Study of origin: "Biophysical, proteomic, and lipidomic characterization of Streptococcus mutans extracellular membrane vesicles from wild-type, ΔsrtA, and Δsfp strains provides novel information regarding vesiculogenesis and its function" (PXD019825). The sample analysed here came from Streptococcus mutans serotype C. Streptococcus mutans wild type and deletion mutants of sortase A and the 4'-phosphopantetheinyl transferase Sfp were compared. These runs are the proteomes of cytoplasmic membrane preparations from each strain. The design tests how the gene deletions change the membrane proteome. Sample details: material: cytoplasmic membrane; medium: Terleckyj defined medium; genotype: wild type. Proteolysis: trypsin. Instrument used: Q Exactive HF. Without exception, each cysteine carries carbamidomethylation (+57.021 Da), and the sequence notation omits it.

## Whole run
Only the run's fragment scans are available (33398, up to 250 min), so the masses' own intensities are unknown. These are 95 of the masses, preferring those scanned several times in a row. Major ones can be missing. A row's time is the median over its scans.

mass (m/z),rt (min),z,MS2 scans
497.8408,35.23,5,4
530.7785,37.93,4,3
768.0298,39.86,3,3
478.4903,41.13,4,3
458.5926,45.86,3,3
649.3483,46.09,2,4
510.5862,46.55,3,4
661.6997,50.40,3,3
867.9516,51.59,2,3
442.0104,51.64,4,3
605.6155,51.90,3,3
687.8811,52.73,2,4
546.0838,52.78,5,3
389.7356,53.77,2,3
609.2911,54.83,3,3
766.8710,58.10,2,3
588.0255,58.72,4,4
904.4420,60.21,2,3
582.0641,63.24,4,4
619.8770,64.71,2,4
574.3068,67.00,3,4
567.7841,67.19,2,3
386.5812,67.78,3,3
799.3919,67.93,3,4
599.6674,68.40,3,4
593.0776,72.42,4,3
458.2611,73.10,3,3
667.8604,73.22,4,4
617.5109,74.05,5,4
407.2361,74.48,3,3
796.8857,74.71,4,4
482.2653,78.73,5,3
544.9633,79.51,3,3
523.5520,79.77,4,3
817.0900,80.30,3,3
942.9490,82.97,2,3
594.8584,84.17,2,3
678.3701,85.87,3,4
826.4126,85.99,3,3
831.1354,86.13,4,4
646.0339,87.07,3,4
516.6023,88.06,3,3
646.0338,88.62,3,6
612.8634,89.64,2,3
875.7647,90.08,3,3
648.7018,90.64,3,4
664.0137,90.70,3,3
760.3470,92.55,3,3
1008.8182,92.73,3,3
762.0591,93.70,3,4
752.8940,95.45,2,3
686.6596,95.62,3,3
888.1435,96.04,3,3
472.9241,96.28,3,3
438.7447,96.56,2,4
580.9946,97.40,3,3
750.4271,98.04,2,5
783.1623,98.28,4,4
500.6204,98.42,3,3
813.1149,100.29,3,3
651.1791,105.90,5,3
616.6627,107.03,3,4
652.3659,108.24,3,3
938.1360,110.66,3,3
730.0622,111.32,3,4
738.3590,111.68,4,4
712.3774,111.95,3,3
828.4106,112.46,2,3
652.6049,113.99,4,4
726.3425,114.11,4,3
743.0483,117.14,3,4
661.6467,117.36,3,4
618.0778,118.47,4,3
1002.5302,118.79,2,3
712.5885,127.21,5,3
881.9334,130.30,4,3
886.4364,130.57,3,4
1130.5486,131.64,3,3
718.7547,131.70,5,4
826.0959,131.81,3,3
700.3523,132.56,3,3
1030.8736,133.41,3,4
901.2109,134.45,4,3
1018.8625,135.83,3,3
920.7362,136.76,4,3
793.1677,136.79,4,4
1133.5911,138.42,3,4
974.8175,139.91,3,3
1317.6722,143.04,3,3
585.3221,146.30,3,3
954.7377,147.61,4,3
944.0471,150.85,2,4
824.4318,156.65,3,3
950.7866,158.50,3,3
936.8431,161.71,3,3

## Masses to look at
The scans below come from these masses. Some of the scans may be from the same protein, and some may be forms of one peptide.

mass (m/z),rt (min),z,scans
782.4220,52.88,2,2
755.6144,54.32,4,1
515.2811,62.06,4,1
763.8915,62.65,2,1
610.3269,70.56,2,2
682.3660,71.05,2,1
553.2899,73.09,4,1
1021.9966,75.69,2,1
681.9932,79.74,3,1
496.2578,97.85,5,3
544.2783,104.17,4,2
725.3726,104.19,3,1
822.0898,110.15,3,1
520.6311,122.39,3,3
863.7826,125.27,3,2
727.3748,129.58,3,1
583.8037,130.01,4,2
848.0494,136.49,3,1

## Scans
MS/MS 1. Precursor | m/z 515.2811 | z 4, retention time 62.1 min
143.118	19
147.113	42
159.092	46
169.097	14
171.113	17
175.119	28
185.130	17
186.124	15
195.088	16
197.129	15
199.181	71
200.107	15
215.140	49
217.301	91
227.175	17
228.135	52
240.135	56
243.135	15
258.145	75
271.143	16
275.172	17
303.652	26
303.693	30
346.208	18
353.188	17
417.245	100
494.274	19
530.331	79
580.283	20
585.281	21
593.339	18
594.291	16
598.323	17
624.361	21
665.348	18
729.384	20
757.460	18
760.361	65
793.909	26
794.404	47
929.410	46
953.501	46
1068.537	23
Assignment: GNIISPNDVAKQYGAEILR [outside chance, 35%]
Source protein: Isoleucine--tRNA ligase (ileS, Q8DVD3), if the peptide is right
Ions assigned:
ion	m/z
y1	175.119
y4	530.331
y11 2+	624.361
b14 2+	729.384

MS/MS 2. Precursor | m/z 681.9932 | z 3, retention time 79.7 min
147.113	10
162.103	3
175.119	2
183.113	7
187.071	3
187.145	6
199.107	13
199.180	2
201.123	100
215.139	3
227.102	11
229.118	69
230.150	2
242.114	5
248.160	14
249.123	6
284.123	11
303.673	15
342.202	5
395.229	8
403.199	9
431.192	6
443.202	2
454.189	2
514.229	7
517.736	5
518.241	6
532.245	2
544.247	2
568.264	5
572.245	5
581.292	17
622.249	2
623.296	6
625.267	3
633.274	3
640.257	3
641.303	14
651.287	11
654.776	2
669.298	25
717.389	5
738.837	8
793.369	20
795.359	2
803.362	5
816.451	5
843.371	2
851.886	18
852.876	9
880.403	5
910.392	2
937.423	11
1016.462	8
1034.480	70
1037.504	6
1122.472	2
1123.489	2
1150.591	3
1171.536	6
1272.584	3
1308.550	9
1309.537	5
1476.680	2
Assignment: DLLPEGFTHPGSPN[+0.9840]GEFTK [secure, 98%]
Source protein: Isoleucine--tRNA ligase (ileS, Q8DVD3)
Ions assigned:
ion	m/z
y1	147.113
int. EG	187.071
int. PE-CO	199.107
a2	201.123
int. PE	227.102
b2	229.118
y2-H2O	230.150
int. PGS	242.114
y2	248.160
int. FT	249.123
int. PEG	284.123
b3	342.202
y3	395.229
int. PEGF	431.192
int. GFTH	443.202
int. PGSPN[+0.9840]	454.189
y10 2+	517.736
y10 2+ M+1	518.241
y16 3+	568.264
y5	581.292
int. PEGFTH	669.298
y14 2+	738.837
y7	793.369
y15 2+	803.362
y16-NH3 2+	843.371
y16 2+	851.886
y8	880.403
y9	937.423
y10-H2O	1016.462
y10	1034.480
y11	1171.536
y12	1272.584
y14	1476.680

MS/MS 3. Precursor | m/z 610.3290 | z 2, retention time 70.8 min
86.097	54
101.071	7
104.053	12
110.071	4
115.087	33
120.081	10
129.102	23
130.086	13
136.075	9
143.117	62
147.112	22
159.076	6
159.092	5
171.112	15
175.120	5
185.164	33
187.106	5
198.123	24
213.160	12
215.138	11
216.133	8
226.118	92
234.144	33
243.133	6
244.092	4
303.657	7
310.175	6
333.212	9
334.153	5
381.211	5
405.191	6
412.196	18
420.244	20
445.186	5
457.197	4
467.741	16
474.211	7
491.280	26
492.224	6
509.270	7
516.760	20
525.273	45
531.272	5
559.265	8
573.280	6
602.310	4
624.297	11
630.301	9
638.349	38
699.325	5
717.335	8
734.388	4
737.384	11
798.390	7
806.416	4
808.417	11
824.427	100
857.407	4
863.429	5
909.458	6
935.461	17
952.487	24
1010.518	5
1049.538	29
Assignment: AVPQWFASVSK [secure, 99%]
Source protein: Isoleucine--tRNA ligase (ileS, Q8DVD3)
Ions assigned:
ion	m/z
immonium Q	101.071
immonium F	120.081
y1-H2O	129.102
y1-NH3	130.086
a2	143.117
y1	147.112
int. AS	159.076
immonium W	159.092
b2	171.112
int. SV	187.106
int. PQ-CO	198.123
y2-H2O	216.133
int. PQ	226.118
y2	234.144
y3	333.212
int. WF	334.153
int. WFA	405.191
int. PQW	412.196
y4	420.244
y8-H2O 2+	467.741
y5	491.280
int. WFAS	492.224
y9-NH3 2+	516.760
y9 2+	525.273
int. PQWF	559.265
int. PQWFA	630.301
y6	638.349
int. PQWFAS	717.335
y7-H2O	806.416
y7	824.427
y8-NH3	935.461
y8	952.487
y9	1049.538
Looks chimeric with: LVSASTGAMTTALDQAYK, 3+, precursor 609.98. Ions: b2 213.160, y2 310.175, y3 381.211, y4 509.270, y5 624.297, y6 737.384, y7 808.417, y8 909.458, y9 1010.518

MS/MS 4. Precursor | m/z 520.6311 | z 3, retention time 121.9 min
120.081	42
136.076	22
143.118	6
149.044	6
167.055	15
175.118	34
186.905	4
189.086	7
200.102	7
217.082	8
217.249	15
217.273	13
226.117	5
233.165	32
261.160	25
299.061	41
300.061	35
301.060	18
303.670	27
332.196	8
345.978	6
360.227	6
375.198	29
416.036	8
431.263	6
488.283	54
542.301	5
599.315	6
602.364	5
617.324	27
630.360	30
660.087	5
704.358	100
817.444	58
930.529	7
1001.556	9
Assignment: FLVAQALLSELAER [secure, 99%]
Source protein: Isoleucine--tRNA ligase (ileS, Q8DVD3)
Ions assigned:
ion	m/z
immonium F	120.081
y1	175.118
int. SE-CO	189.086
int. AQ	200.102
int. SE	217.082
a2	233.165
b2	261.160
b3	360.227
y3	375.198
b4	431.263
y4	488.283
b5-NH3	542.301
y5-H2O	599.315
a6	602.364
y5	617.324
b6	630.360
y6	704.358
y7	817.444
y8	930.529
y9	1001.556

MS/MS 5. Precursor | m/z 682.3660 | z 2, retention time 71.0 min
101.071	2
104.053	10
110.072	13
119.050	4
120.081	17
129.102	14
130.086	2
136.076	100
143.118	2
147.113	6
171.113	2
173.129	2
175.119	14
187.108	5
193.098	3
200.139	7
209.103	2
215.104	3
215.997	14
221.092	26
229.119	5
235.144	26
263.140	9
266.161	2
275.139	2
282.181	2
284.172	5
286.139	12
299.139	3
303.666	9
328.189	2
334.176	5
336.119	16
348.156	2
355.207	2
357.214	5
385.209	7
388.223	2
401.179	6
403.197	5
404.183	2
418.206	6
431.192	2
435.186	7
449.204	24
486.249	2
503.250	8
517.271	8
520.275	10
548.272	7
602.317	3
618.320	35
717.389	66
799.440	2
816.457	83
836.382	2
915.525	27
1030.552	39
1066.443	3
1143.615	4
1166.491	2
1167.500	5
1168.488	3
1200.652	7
Assignment: YGLDVVVTVNER [secure, 99%]
Source protein: Isoleucine--tRNA ligase (ileS, Q8DVD3)
Ions assigned:
ion	m/z
immonium Y	136.076
int. GL-CO	143.118
int. GL	171.113
y1	175.119
int. DV-CO	187.108
a2	193.098
int. DV	215.104
b2	221.092
int. LD	229.119
int. GLD	286.139
int. LDV	328.189
b3	334.176
int. GLDV	385.209
y3-NH3	401.179
y3	418.206
b4-H2O	431.192
b4	449.204
y4	517.271
a5	520.275
b5	548.272
y5	618.320
y6	717.389
y7	816.457
y8	915.525
y9	1030.552
y11	1200.652

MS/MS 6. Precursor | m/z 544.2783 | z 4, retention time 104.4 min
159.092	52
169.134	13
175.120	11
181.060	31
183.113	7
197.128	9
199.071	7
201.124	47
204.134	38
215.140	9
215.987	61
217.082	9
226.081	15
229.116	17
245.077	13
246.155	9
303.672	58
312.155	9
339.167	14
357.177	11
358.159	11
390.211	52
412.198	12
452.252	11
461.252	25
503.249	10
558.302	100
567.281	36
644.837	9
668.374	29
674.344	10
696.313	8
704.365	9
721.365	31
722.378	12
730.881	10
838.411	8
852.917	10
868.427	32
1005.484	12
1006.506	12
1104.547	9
Assignment: QDILDEIDKVHFYPAWGK [secure, 99%]
Source protein: Isoleucine--tRNA ligase (ileS, Q8DVD3)
Ions assigned:
ion	m/z
immonium W	159.092
int. DI-CO	201.124
y2	204.134
int. DE-CO	217.082
b2-H2O	226.081
int. DI	229.116
int. DE	245.077
b3-H2O	339.167
b3	357.177
int. LDE	358.159
y3	390.211
int. PAWG	412.198
b4-H2O	452.252
y4	461.252
y8 2+	503.249
y5	558.302
b5-H2O	567.281
b11-H2O 2+	644.837
y11 2+	674.344
b6-H2O	696.313
y6	721.365
y12-NH3 2+	722.378
y12 2+	730.881
y14 2+	852.917
y7	868.427
y8	1005.484
y9	1104.547

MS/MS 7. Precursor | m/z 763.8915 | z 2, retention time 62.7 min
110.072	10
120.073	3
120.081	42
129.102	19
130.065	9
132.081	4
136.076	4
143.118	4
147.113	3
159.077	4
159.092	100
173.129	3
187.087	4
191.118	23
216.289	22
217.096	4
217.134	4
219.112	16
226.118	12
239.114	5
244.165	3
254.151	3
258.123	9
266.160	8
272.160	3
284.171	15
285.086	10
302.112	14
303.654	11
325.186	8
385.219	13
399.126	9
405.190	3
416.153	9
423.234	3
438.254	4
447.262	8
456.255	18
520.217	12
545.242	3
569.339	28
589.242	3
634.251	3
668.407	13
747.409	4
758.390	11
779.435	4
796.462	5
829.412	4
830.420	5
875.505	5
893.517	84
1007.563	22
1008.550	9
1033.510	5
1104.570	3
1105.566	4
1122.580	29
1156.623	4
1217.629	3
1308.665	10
Assignment: FAWDNPQVLATHK [secure, 99%]
Source protein: Isoleucine--tRNA ligase (ileS, Q8DVD3)
Ions assigned:
ion	m/z
immonium H	110.072
immonium F	120.081
y1-H2O	129.102
y1	147.113
immonium W	159.092
a2	191.118
b2	219.112
int. PQ	226.118
int. TH	239.114
int. AW	258.123
y2-H2O	266.160
y2	284.171
int. WD	302.112
int. PQV	325.186
y3	385.219
b3	405.190
int. WDN	416.153
int. LATH	423.234
y8 2+	447.262
y4	456.255
b4	520.217
y5	569.339
y6	668.407
y7-NH3	779.435
y7	796.462
y8-H2O	875.505
y8	893.517
y9	1007.563
y10-H2O	1104.570
y10-NH3	1105.566
y10	1122.580
y11	1308.665

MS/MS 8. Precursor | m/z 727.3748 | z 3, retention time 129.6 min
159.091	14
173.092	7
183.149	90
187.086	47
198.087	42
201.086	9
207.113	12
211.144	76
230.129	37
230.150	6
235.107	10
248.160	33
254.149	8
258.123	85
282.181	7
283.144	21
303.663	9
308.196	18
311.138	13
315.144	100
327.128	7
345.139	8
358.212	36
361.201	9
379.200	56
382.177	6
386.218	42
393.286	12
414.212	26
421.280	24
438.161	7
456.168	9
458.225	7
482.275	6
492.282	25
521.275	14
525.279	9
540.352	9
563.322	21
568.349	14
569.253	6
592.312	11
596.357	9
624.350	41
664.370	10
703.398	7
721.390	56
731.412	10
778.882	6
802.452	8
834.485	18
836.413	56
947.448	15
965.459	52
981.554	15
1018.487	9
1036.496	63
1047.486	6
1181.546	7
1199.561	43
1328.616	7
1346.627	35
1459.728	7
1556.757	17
Assignment: AWGVPLPIFYAEDGTAIMTK [secure, 99%]
Source protein: Isoleucine--tRNA ligase (ileS, Q8DVD3)
Ions assigned:
ion	m/z
immonium W	159.091
int. TA	173.092
int. PL-CO	183.149
int. AE	201.086
int. YA-CO	207.113
int. PL	211.144
a2	230.129
y2-H2O	230.150
int. YA	235.107
y2	248.160
int. GVP	254.149
b2	258.123
int. FY-CO	283.144
int. PLP	308.196
int. FY	311.138
b3	315.144
int. DGTA	345.139
int. PIF	358.212
y7 2+	361.201
y3	379.200
int. FYA	382.177
a4	386.218
b4	414.212
int. PLPI	421.280
y4	492.282
int. PIFY	521.275
y5	563.322
int. PLPIF	568.349
int. PIFYA	592.312
a6	596.357
b6	624.350
y6	664.370
b7-H2O	703.398
int. PLPIFY	731.412
y14 2+	778.882
b8	834.485
y8	836.413
y9-H2O	947.448
y9	965.459
b9	981.554
y10-H2O	1018.487
y10	1036.496
y11-H2O	1181.546
y11	1199.561
y12-H2O	1328.616
y12	1346.627
b13	1459.728
y14	1556.757

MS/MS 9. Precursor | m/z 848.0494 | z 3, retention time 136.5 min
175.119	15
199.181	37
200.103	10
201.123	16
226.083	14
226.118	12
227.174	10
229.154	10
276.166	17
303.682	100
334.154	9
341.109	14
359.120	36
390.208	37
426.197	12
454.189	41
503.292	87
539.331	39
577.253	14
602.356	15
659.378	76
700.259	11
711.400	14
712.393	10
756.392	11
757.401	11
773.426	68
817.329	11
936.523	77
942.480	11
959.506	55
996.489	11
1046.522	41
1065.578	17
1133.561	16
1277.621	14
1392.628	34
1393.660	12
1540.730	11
Assignment: ENDIMDVWFDSGSSWNGVLNTR [secure, 99%]
Source protein: Isoleucine--tRNA ligase (ileS, Q8DVD3)
Ions assigned:
ion	m/z
y1	175.119
b2-H2O	226.083
y2	276.166
int. WF	334.154
b3-H2O	341.109
b3	359.120
y3	390.208
b4-H2O	454.189
y4	503.292
y5	602.356
y6	659.378
b6-H2O	700.259
y7-NH3	756.392
y7	773.426
b7	817.329
y8-NH3	942.480
y8	959.506
y9	1046.522
y10	1133.561
y12	1277.621
y13	1392.628

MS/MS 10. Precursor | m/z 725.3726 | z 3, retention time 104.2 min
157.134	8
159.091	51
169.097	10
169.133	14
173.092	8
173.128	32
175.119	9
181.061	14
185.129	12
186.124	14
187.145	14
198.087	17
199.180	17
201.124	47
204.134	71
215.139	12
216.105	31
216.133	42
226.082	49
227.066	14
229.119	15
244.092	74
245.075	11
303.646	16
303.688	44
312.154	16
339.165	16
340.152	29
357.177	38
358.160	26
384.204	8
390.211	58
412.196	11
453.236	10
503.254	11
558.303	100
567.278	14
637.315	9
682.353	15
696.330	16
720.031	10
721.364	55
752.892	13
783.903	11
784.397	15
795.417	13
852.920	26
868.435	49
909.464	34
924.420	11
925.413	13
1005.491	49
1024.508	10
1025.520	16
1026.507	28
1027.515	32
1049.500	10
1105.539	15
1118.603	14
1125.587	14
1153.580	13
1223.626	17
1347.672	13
The same neutral mass as scan 6, at another charge and at about the same time. Recurring here: that scan's y2, y3, y5, y6, y7, y8, y8 2+ and y14 2+.
Assignment: QDILDEIDKVHFYPAWGK [probable, 90%]
Source protein: Isoleucine--tRNA ligase (ileS, Q8DVD3)
Ions assigned:
ion	m/z
immonium W	159.091
int. PA	169.097
y2-H2O	186.124
int. DI-CO	201.124
y2	204.134
b2-H2O	226.082
b2-NH3	227.066
int. DI	229.119
b2	244.092
int. DE	245.075
b3-H2O	339.165
b3-NH3	340.152
b3	357.177
int. LDE	358.160
int. VHF	384.204
y3	390.211
int. PAWG	412.196
b4-NH3	453.236
y8 2+	503.254
y5	558.303
b5-H2O	567.278
y6	721.364
y14 2+	852.920
y7	868.435
y15 2+	909.464
b8-NH3	925.413
y8	1005.491
y11	1347.672

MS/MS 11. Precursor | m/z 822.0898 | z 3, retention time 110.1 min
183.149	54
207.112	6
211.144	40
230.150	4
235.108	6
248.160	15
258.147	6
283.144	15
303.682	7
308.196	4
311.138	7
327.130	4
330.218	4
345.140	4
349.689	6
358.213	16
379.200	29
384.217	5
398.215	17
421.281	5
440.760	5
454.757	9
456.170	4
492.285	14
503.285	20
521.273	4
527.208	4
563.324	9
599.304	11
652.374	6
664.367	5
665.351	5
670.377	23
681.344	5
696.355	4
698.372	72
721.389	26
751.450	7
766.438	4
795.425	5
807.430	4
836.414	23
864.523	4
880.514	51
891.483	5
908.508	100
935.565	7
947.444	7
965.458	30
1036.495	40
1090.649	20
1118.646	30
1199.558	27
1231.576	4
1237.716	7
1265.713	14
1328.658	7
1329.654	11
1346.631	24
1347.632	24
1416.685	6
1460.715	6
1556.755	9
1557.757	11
Compared with scan 8, this peptide measures about 284.14 Da heavier. Shared peaks include scan 8's y5, y6, y8, y9, y10, y11, y12 and y14. Moved by the same mass: scan 8's b4 to 698.372 (b6 here), b6 to 908.508 (b8 here), b8 to 1118.646 (b10 here), b9 to 1265.713 (b11 here).
Assignment: QRAWGVPLPIFYAEDGTAIMTK [probable, 90%]
Source protein: Isoleucine--tRNA ligase (ileS, Q8DVD3)
Ions assigned:
ion	m/z
int. PL-CO	183.149
int. YA-CO	207.112
int. PL	211.144
y2-H2O	230.150
int. YA	235.108
y2	248.160
int. FY-CO	283.144
int. PLP	308.196
int. FY	311.138
int. DGTA	345.140
b6 2+	349.689
int. PIF	358.213
y3	379.200
b7 2+	398.215
int. PLPI	421.281
b8 2+	454.757
y4	492.285
b9 2+	503.285
int. PIFY	521.273
y5	563.324
b5	599.304
y6	664.367
a6	670.377
b6-NH3	681.344
b6	698.372
y7	721.389
b7	795.425
y8	836.414
a8	880.514
b8-NH3	891.483
b8	908.508
y9-H2O	947.444
y9	965.458
y10	1036.495
a10	1090.649
b10	1118.646
y11	1199.558
a11	1237.716
b11	1265.713
y12	1346.631
y12 M+1	1347.632
y14	1556.755
y14 M+1	1557.757

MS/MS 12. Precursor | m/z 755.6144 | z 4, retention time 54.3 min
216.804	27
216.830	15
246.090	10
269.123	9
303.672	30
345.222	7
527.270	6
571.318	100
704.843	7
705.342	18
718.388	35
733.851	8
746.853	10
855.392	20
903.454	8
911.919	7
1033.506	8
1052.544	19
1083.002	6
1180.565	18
Assignment: ERPYHVTICNHCAAIVENHFPEAVR [probable, 90%]
Source protein: Isoleucine--tRNA ligase (ileS, Q8DVD3)
Ions assigned:
ion	m/z
b2-NH3	269.123
y3	345.222
y5	571.318
y6	718.388
b14 2+	855.392
b15 2+	911.919
b18 2+	1083.002
y10-NH3	1180.565

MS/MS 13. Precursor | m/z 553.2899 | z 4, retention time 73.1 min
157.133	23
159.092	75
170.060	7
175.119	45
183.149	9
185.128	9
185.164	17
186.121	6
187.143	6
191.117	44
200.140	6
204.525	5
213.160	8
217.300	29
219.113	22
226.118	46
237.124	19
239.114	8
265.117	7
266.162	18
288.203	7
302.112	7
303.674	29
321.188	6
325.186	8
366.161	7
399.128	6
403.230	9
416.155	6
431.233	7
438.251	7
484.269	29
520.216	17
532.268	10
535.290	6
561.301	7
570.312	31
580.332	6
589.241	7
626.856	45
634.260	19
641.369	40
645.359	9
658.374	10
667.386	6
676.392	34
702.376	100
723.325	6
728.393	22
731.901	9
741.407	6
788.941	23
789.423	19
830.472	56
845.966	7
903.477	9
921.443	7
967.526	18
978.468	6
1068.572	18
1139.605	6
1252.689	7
Compared with scan 7, the neutral mass is about 683.36 Da heavier. Recurring here: scan 7's b2 and b4. Moved by the same mass: that scan's y1 to 830.472 (y7 here), y2 to 967.526 (y8 here), y3 to 1068.572 (y9 here), y4 to 1139.605 (y10 here), y5 to 1252.689 (y11 here).
Assignment: FAWDNPQVLATHKGIELDR [secure, 99%]
Source protein: Isoleucine--tRNA ligase (ileS, Q8DVD3)
Ions assigned:
ion	m/z
int. LA-CO	157.133
immonium W	159.092
y1	175.119
int. LA	185.128
int. VL-CO	185.164
int. KG	186.121
a2	191.117
int. VL	213.160
b2	219.113
int. PQ	226.118
int. TH	239.114
int. HK	266.162
int. WD	302.112
int. PQV	325.186
y3	403.230
int. WDN	416.155
y8 2+	484.269
b4	520.216
y4	532.268
y10-H2O 2+	561.301
y10 2+	570.312
y11 2+	626.856
b5	634.260
y5	645.359
y12-H2O 2+	667.386
y12 2+	676.392
y6	702.376
y13-NH3 2+	731.901
y14 2+	788.941
y7	830.472
y15 2+	845.966
y16 2+	903.477
y8	967.526
y9	1068.572
y10	1139.605
y11	1252.689

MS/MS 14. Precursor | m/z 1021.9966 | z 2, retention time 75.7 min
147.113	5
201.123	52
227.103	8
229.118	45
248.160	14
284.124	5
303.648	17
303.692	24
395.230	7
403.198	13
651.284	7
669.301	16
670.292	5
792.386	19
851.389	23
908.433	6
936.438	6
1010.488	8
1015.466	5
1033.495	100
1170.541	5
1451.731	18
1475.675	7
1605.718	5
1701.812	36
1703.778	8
Compared with scan 2, the neutral mass is about 0.98 Da lighter. The peaks in common include scan 2's b2, y1, y2 and y3. Moved by the same mass: scan 2's y7 to 792.386, y9 to 936.438, y10 to 1033.495, y11 to 1170.541, y14 to 1475.675.
Assignment: DLLPEGFTHPGSPNGEFTK [secure, 99%]
Source protein: Isoleucine--tRNA ligase (ileS, Q8DVD3)
Ions assigned:
ion	m/z
y1	147.113
a2	201.123
int. PE	227.103
b2	229.118
y2	248.160
int. PEG	284.124
y3	395.230
int. PEGFTH	669.301
y7	792.386
y16 2+	851.389
y9	936.438
b9	1010.488
y10-H2O	1015.466
y10	1033.495
y11	1170.541
y14	1475.675
y16	1701.812

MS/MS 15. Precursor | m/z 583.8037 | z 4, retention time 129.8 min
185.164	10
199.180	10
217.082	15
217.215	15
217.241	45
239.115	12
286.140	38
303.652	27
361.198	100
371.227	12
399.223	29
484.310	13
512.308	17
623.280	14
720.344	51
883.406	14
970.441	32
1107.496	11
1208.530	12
Assignment: LGDLLLASEVITHSYPFDWR [probable, 90%]
Source protein: Isoleucine--tRNA ligase (ileS, Q8DVD3)
Ions assigned:
ion	m/z
int. SE	217.082
int. TH	239.115
b3	286.140
y2	361.198
a4	371.227
b4	399.223
a5	484.310
b5	512.308
y5	720.344
y6	883.406
y7	970.441
y8	1107.496

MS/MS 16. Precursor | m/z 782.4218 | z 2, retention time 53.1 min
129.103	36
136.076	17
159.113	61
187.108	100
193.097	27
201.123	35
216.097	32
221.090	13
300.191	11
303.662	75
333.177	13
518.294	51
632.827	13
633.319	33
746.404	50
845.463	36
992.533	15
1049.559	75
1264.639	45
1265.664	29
Assignment: SVLSQGFVLDGKGEK [secure, 99%]
Source protein: Isoleucine--tRNA ligase (ileS, Q8DVD3)
Ions assigned:
ion	m/z
y1-H2O	129.103
a2	159.113
b2	187.108
int. LS	201.123
int. SQ	216.097
b3	300.191
y3	333.177
y5	518.294
y12 2+	632.827
y6	633.319
y7	746.404
y8	845.463
y9	992.533
y10	1049.559
y12	1264.639

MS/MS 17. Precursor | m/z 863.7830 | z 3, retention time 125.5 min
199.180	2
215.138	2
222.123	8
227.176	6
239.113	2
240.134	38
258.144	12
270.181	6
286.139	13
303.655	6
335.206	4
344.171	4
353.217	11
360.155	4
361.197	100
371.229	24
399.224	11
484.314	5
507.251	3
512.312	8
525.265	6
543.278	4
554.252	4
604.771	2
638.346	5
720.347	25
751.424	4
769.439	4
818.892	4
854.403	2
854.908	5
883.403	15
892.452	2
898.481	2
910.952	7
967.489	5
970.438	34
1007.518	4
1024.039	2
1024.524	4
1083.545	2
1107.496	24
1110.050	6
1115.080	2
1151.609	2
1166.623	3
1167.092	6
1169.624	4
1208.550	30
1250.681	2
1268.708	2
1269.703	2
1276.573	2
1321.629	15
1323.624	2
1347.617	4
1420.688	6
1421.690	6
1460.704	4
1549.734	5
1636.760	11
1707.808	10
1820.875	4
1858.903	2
Against scan 15, this peptide measures about 257.14 Da heavier. The peaks in common include that scan's y2, y5, y6, y7 and y8. Shifted by that mass: scan 15's b3 to 543.278 (b5 here), b5 to 769.439 (b7 here).
Assignment: EKLGDLLLASEVITHSYPFDWR [secure, 99%]
Source protein: Isoleucine--tRNA ligase (ileS, Q8DVD3)
Ions assigned:
ion	m/z
int. LL-CO	199.180
int. IT	215.138
int. LL	227.176
int. TH	239.113
b2-H2O	240.134
b2	258.144
int. LGD	286.139
y2-NH3	344.171
b3-H2O	353.217
int. PFD	360.155
y2	361.197
b3	371.229
int. LGDL	399.224
b5-H2O	525.265
b5	543.278
y8 2+	554.252
y9 2+	604.771
b6-H2O	638.346
y5	720.347
b7-H2O	751.424
b7	769.439
y13 2+	818.892
y14 2+	854.403
y6	883.403
y15 2+	910.952
y16 2+	967.489
y7	970.438
y17 2+	1024.039
y8	1107.496
y19 2+	1110.050
b20 2+	1115.080
b11-H2O	1151.609
y20 2+	1166.623
b11	1169.624
y9	1208.550
b12-H2O	1250.681
b12	1268.708
b12 M+1	1269.703
y10	1321.629
y11	1420.688
y11 M+1	1421.690
y12	1549.734
y13	1636.760
y14	1707.808
y15	1820.875

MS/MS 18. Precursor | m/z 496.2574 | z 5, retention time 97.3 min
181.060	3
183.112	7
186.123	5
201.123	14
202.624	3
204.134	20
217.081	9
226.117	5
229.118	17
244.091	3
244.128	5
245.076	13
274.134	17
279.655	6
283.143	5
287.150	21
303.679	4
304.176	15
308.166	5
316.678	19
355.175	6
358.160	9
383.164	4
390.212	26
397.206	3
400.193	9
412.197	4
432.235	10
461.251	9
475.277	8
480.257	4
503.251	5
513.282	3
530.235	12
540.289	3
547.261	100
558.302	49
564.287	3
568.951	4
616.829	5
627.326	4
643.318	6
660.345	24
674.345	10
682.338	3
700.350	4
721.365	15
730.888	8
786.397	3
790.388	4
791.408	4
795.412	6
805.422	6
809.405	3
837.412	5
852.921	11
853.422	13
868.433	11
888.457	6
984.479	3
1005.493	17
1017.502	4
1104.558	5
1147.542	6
Compared with scan 10, the neutral mass is about 303.15 Da heavier. Recurring here: scan 10's y2, y3, y5, y6, y7, y8, y8 2+ and y14 2+. Shifted by that mass: scan 10's b3 to 660.345 (b5 here).
Assignment: FRQDILDEIDKVHFYPAWGK [secure, 99%]
Source protein: Isoleucine--tRNA ligase (ileS, Q8DVD3)
Ions assigned:
ion	m/z
y2-H2O	186.123
int. DI-CO	201.123
y2	204.134
int. DE-CO	217.081
int. DI	229.118
int. QD	244.091
int. DK	244.128
int. DE	245.076
b4 2+	274.134
y5 2+	279.655
b2-NH3	287.150
b2	304.176
int. PAW	355.175
int. LDE	358.160
y3	390.212
int. RQD	400.193
int. PAWG	412.197
b3	432.235
y4	461.251
int. DKVH	480.257
y8 2+	503.251
b4-NH3	530.235
b4	547.261
y5	558.302
y14 3+	568.951
y10 2+	616.829
b5-NH3	643.318
b5	660.345
y11 2+	674.345
y6	721.365
y12 2+	730.888
y13-H2O 2+	786.397
y13 2+	795.412
b13 2+	805.422
y14 2+	852.921
y14 2+ M+1	853.422
y7	868.433
b7	888.457
y8	1005.493
b8	1017.502
y9	1104.558

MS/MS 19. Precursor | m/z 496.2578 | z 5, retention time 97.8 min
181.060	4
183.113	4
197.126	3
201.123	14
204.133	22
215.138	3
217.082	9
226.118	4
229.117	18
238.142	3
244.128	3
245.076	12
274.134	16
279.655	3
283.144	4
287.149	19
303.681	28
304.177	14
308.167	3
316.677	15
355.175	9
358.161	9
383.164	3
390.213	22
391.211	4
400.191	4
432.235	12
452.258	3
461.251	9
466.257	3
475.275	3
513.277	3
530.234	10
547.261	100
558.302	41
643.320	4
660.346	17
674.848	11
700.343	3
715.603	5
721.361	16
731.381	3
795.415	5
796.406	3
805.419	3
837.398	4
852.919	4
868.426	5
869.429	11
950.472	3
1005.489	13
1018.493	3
Same precursor as scan 18. The peaks in common include that scan's y4, y5, y5 2+, y6, y7, y8, y13 2+ and y14 2+.
Assignment: FRQDILDEIDKVHFYPAWGK [secure, 99%]
Source protein: Isoleucine--tRNA ligase (ileS, Q8DVD3)
Ions assigned:
ion	m/z
int. DI-CO	201.123
y2	204.133
int. DE-CO	217.082
int. DI	229.117
int. DK	244.128
int. DE	245.076
b4 2+	274.134
y5 2+	279.655
b2-NH3	287.149
b2	304.177
int. PAW	355.175
int. LDE	358.161
y3	390.213
int. RQD	400.191
b3	432.235
y4	461.251
int. RQDI	513.277
b4-NH3	530.234
b4	547.261
y5	558.302
b5-NH3	643.320
b5	660.346
y6	721.361
y13 2+	795.415
b13-H2O 2+	796.406
b13 2+	805.419
y14 2+	852.919
y7	868.426
y8	1005.489

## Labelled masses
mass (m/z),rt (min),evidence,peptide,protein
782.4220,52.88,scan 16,SVLSQGFVLDGKGEK,ileS
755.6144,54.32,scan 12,ERPYHVTICNHCAAIVENHFPEAVR,ileS
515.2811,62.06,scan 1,GNIISPNDVAKQYGAEILR (only a guess),"ileS, if the peptide is right"
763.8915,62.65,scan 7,FAWDNPQVLATHK,ileS
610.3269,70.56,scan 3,AVPQWFASVSK,ileS
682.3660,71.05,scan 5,YGLDVVVTVNER,ileS
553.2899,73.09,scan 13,FAWDNPQVLATHKGIELDR,ileS
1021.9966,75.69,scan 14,DLLPEGFTHPGSPNGEFTK,ileS
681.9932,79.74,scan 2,DLLPEGFTHPGSPN[+0.9840]GEFTK,ileS
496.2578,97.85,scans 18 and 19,FRQDILDEIDKVHFYPAWGK,ileS
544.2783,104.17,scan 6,QDILDEIDKVHFYPAWGK,ileS
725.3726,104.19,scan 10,QDILDEIDKVHFYPAWGK,ileS
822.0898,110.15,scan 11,QRAWGVPLPIFYAEDGTAIMTK,ileS
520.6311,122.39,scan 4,FLVAQALLSELAER,ileS
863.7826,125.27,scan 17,EKLGDLLLASEVITHSYPFDWR,ileS
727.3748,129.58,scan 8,AWGVPLPIFYAEDGTAIMTK,ileS
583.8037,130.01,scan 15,LGDLLLASEVITHSYPFDWR,ileS
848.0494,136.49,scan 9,ENDIMDVWFDSGSSWNGVLNTR,ileS

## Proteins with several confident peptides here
- Scans 2, 3, 4, 5, 6, 7, 8, 9, 10, 11, 12, 13, 14, 15, 16, 17, 18 and 19: 15 peptides of Isoleucine--tRNA ligase (ileS, Q8DVD3). These scans cover residues 263-295, 342-353, 378-399, 408-438, 456-477, 502-542, 581-595 and 900-924 of its 930 residues. Scan 1 may belong here too.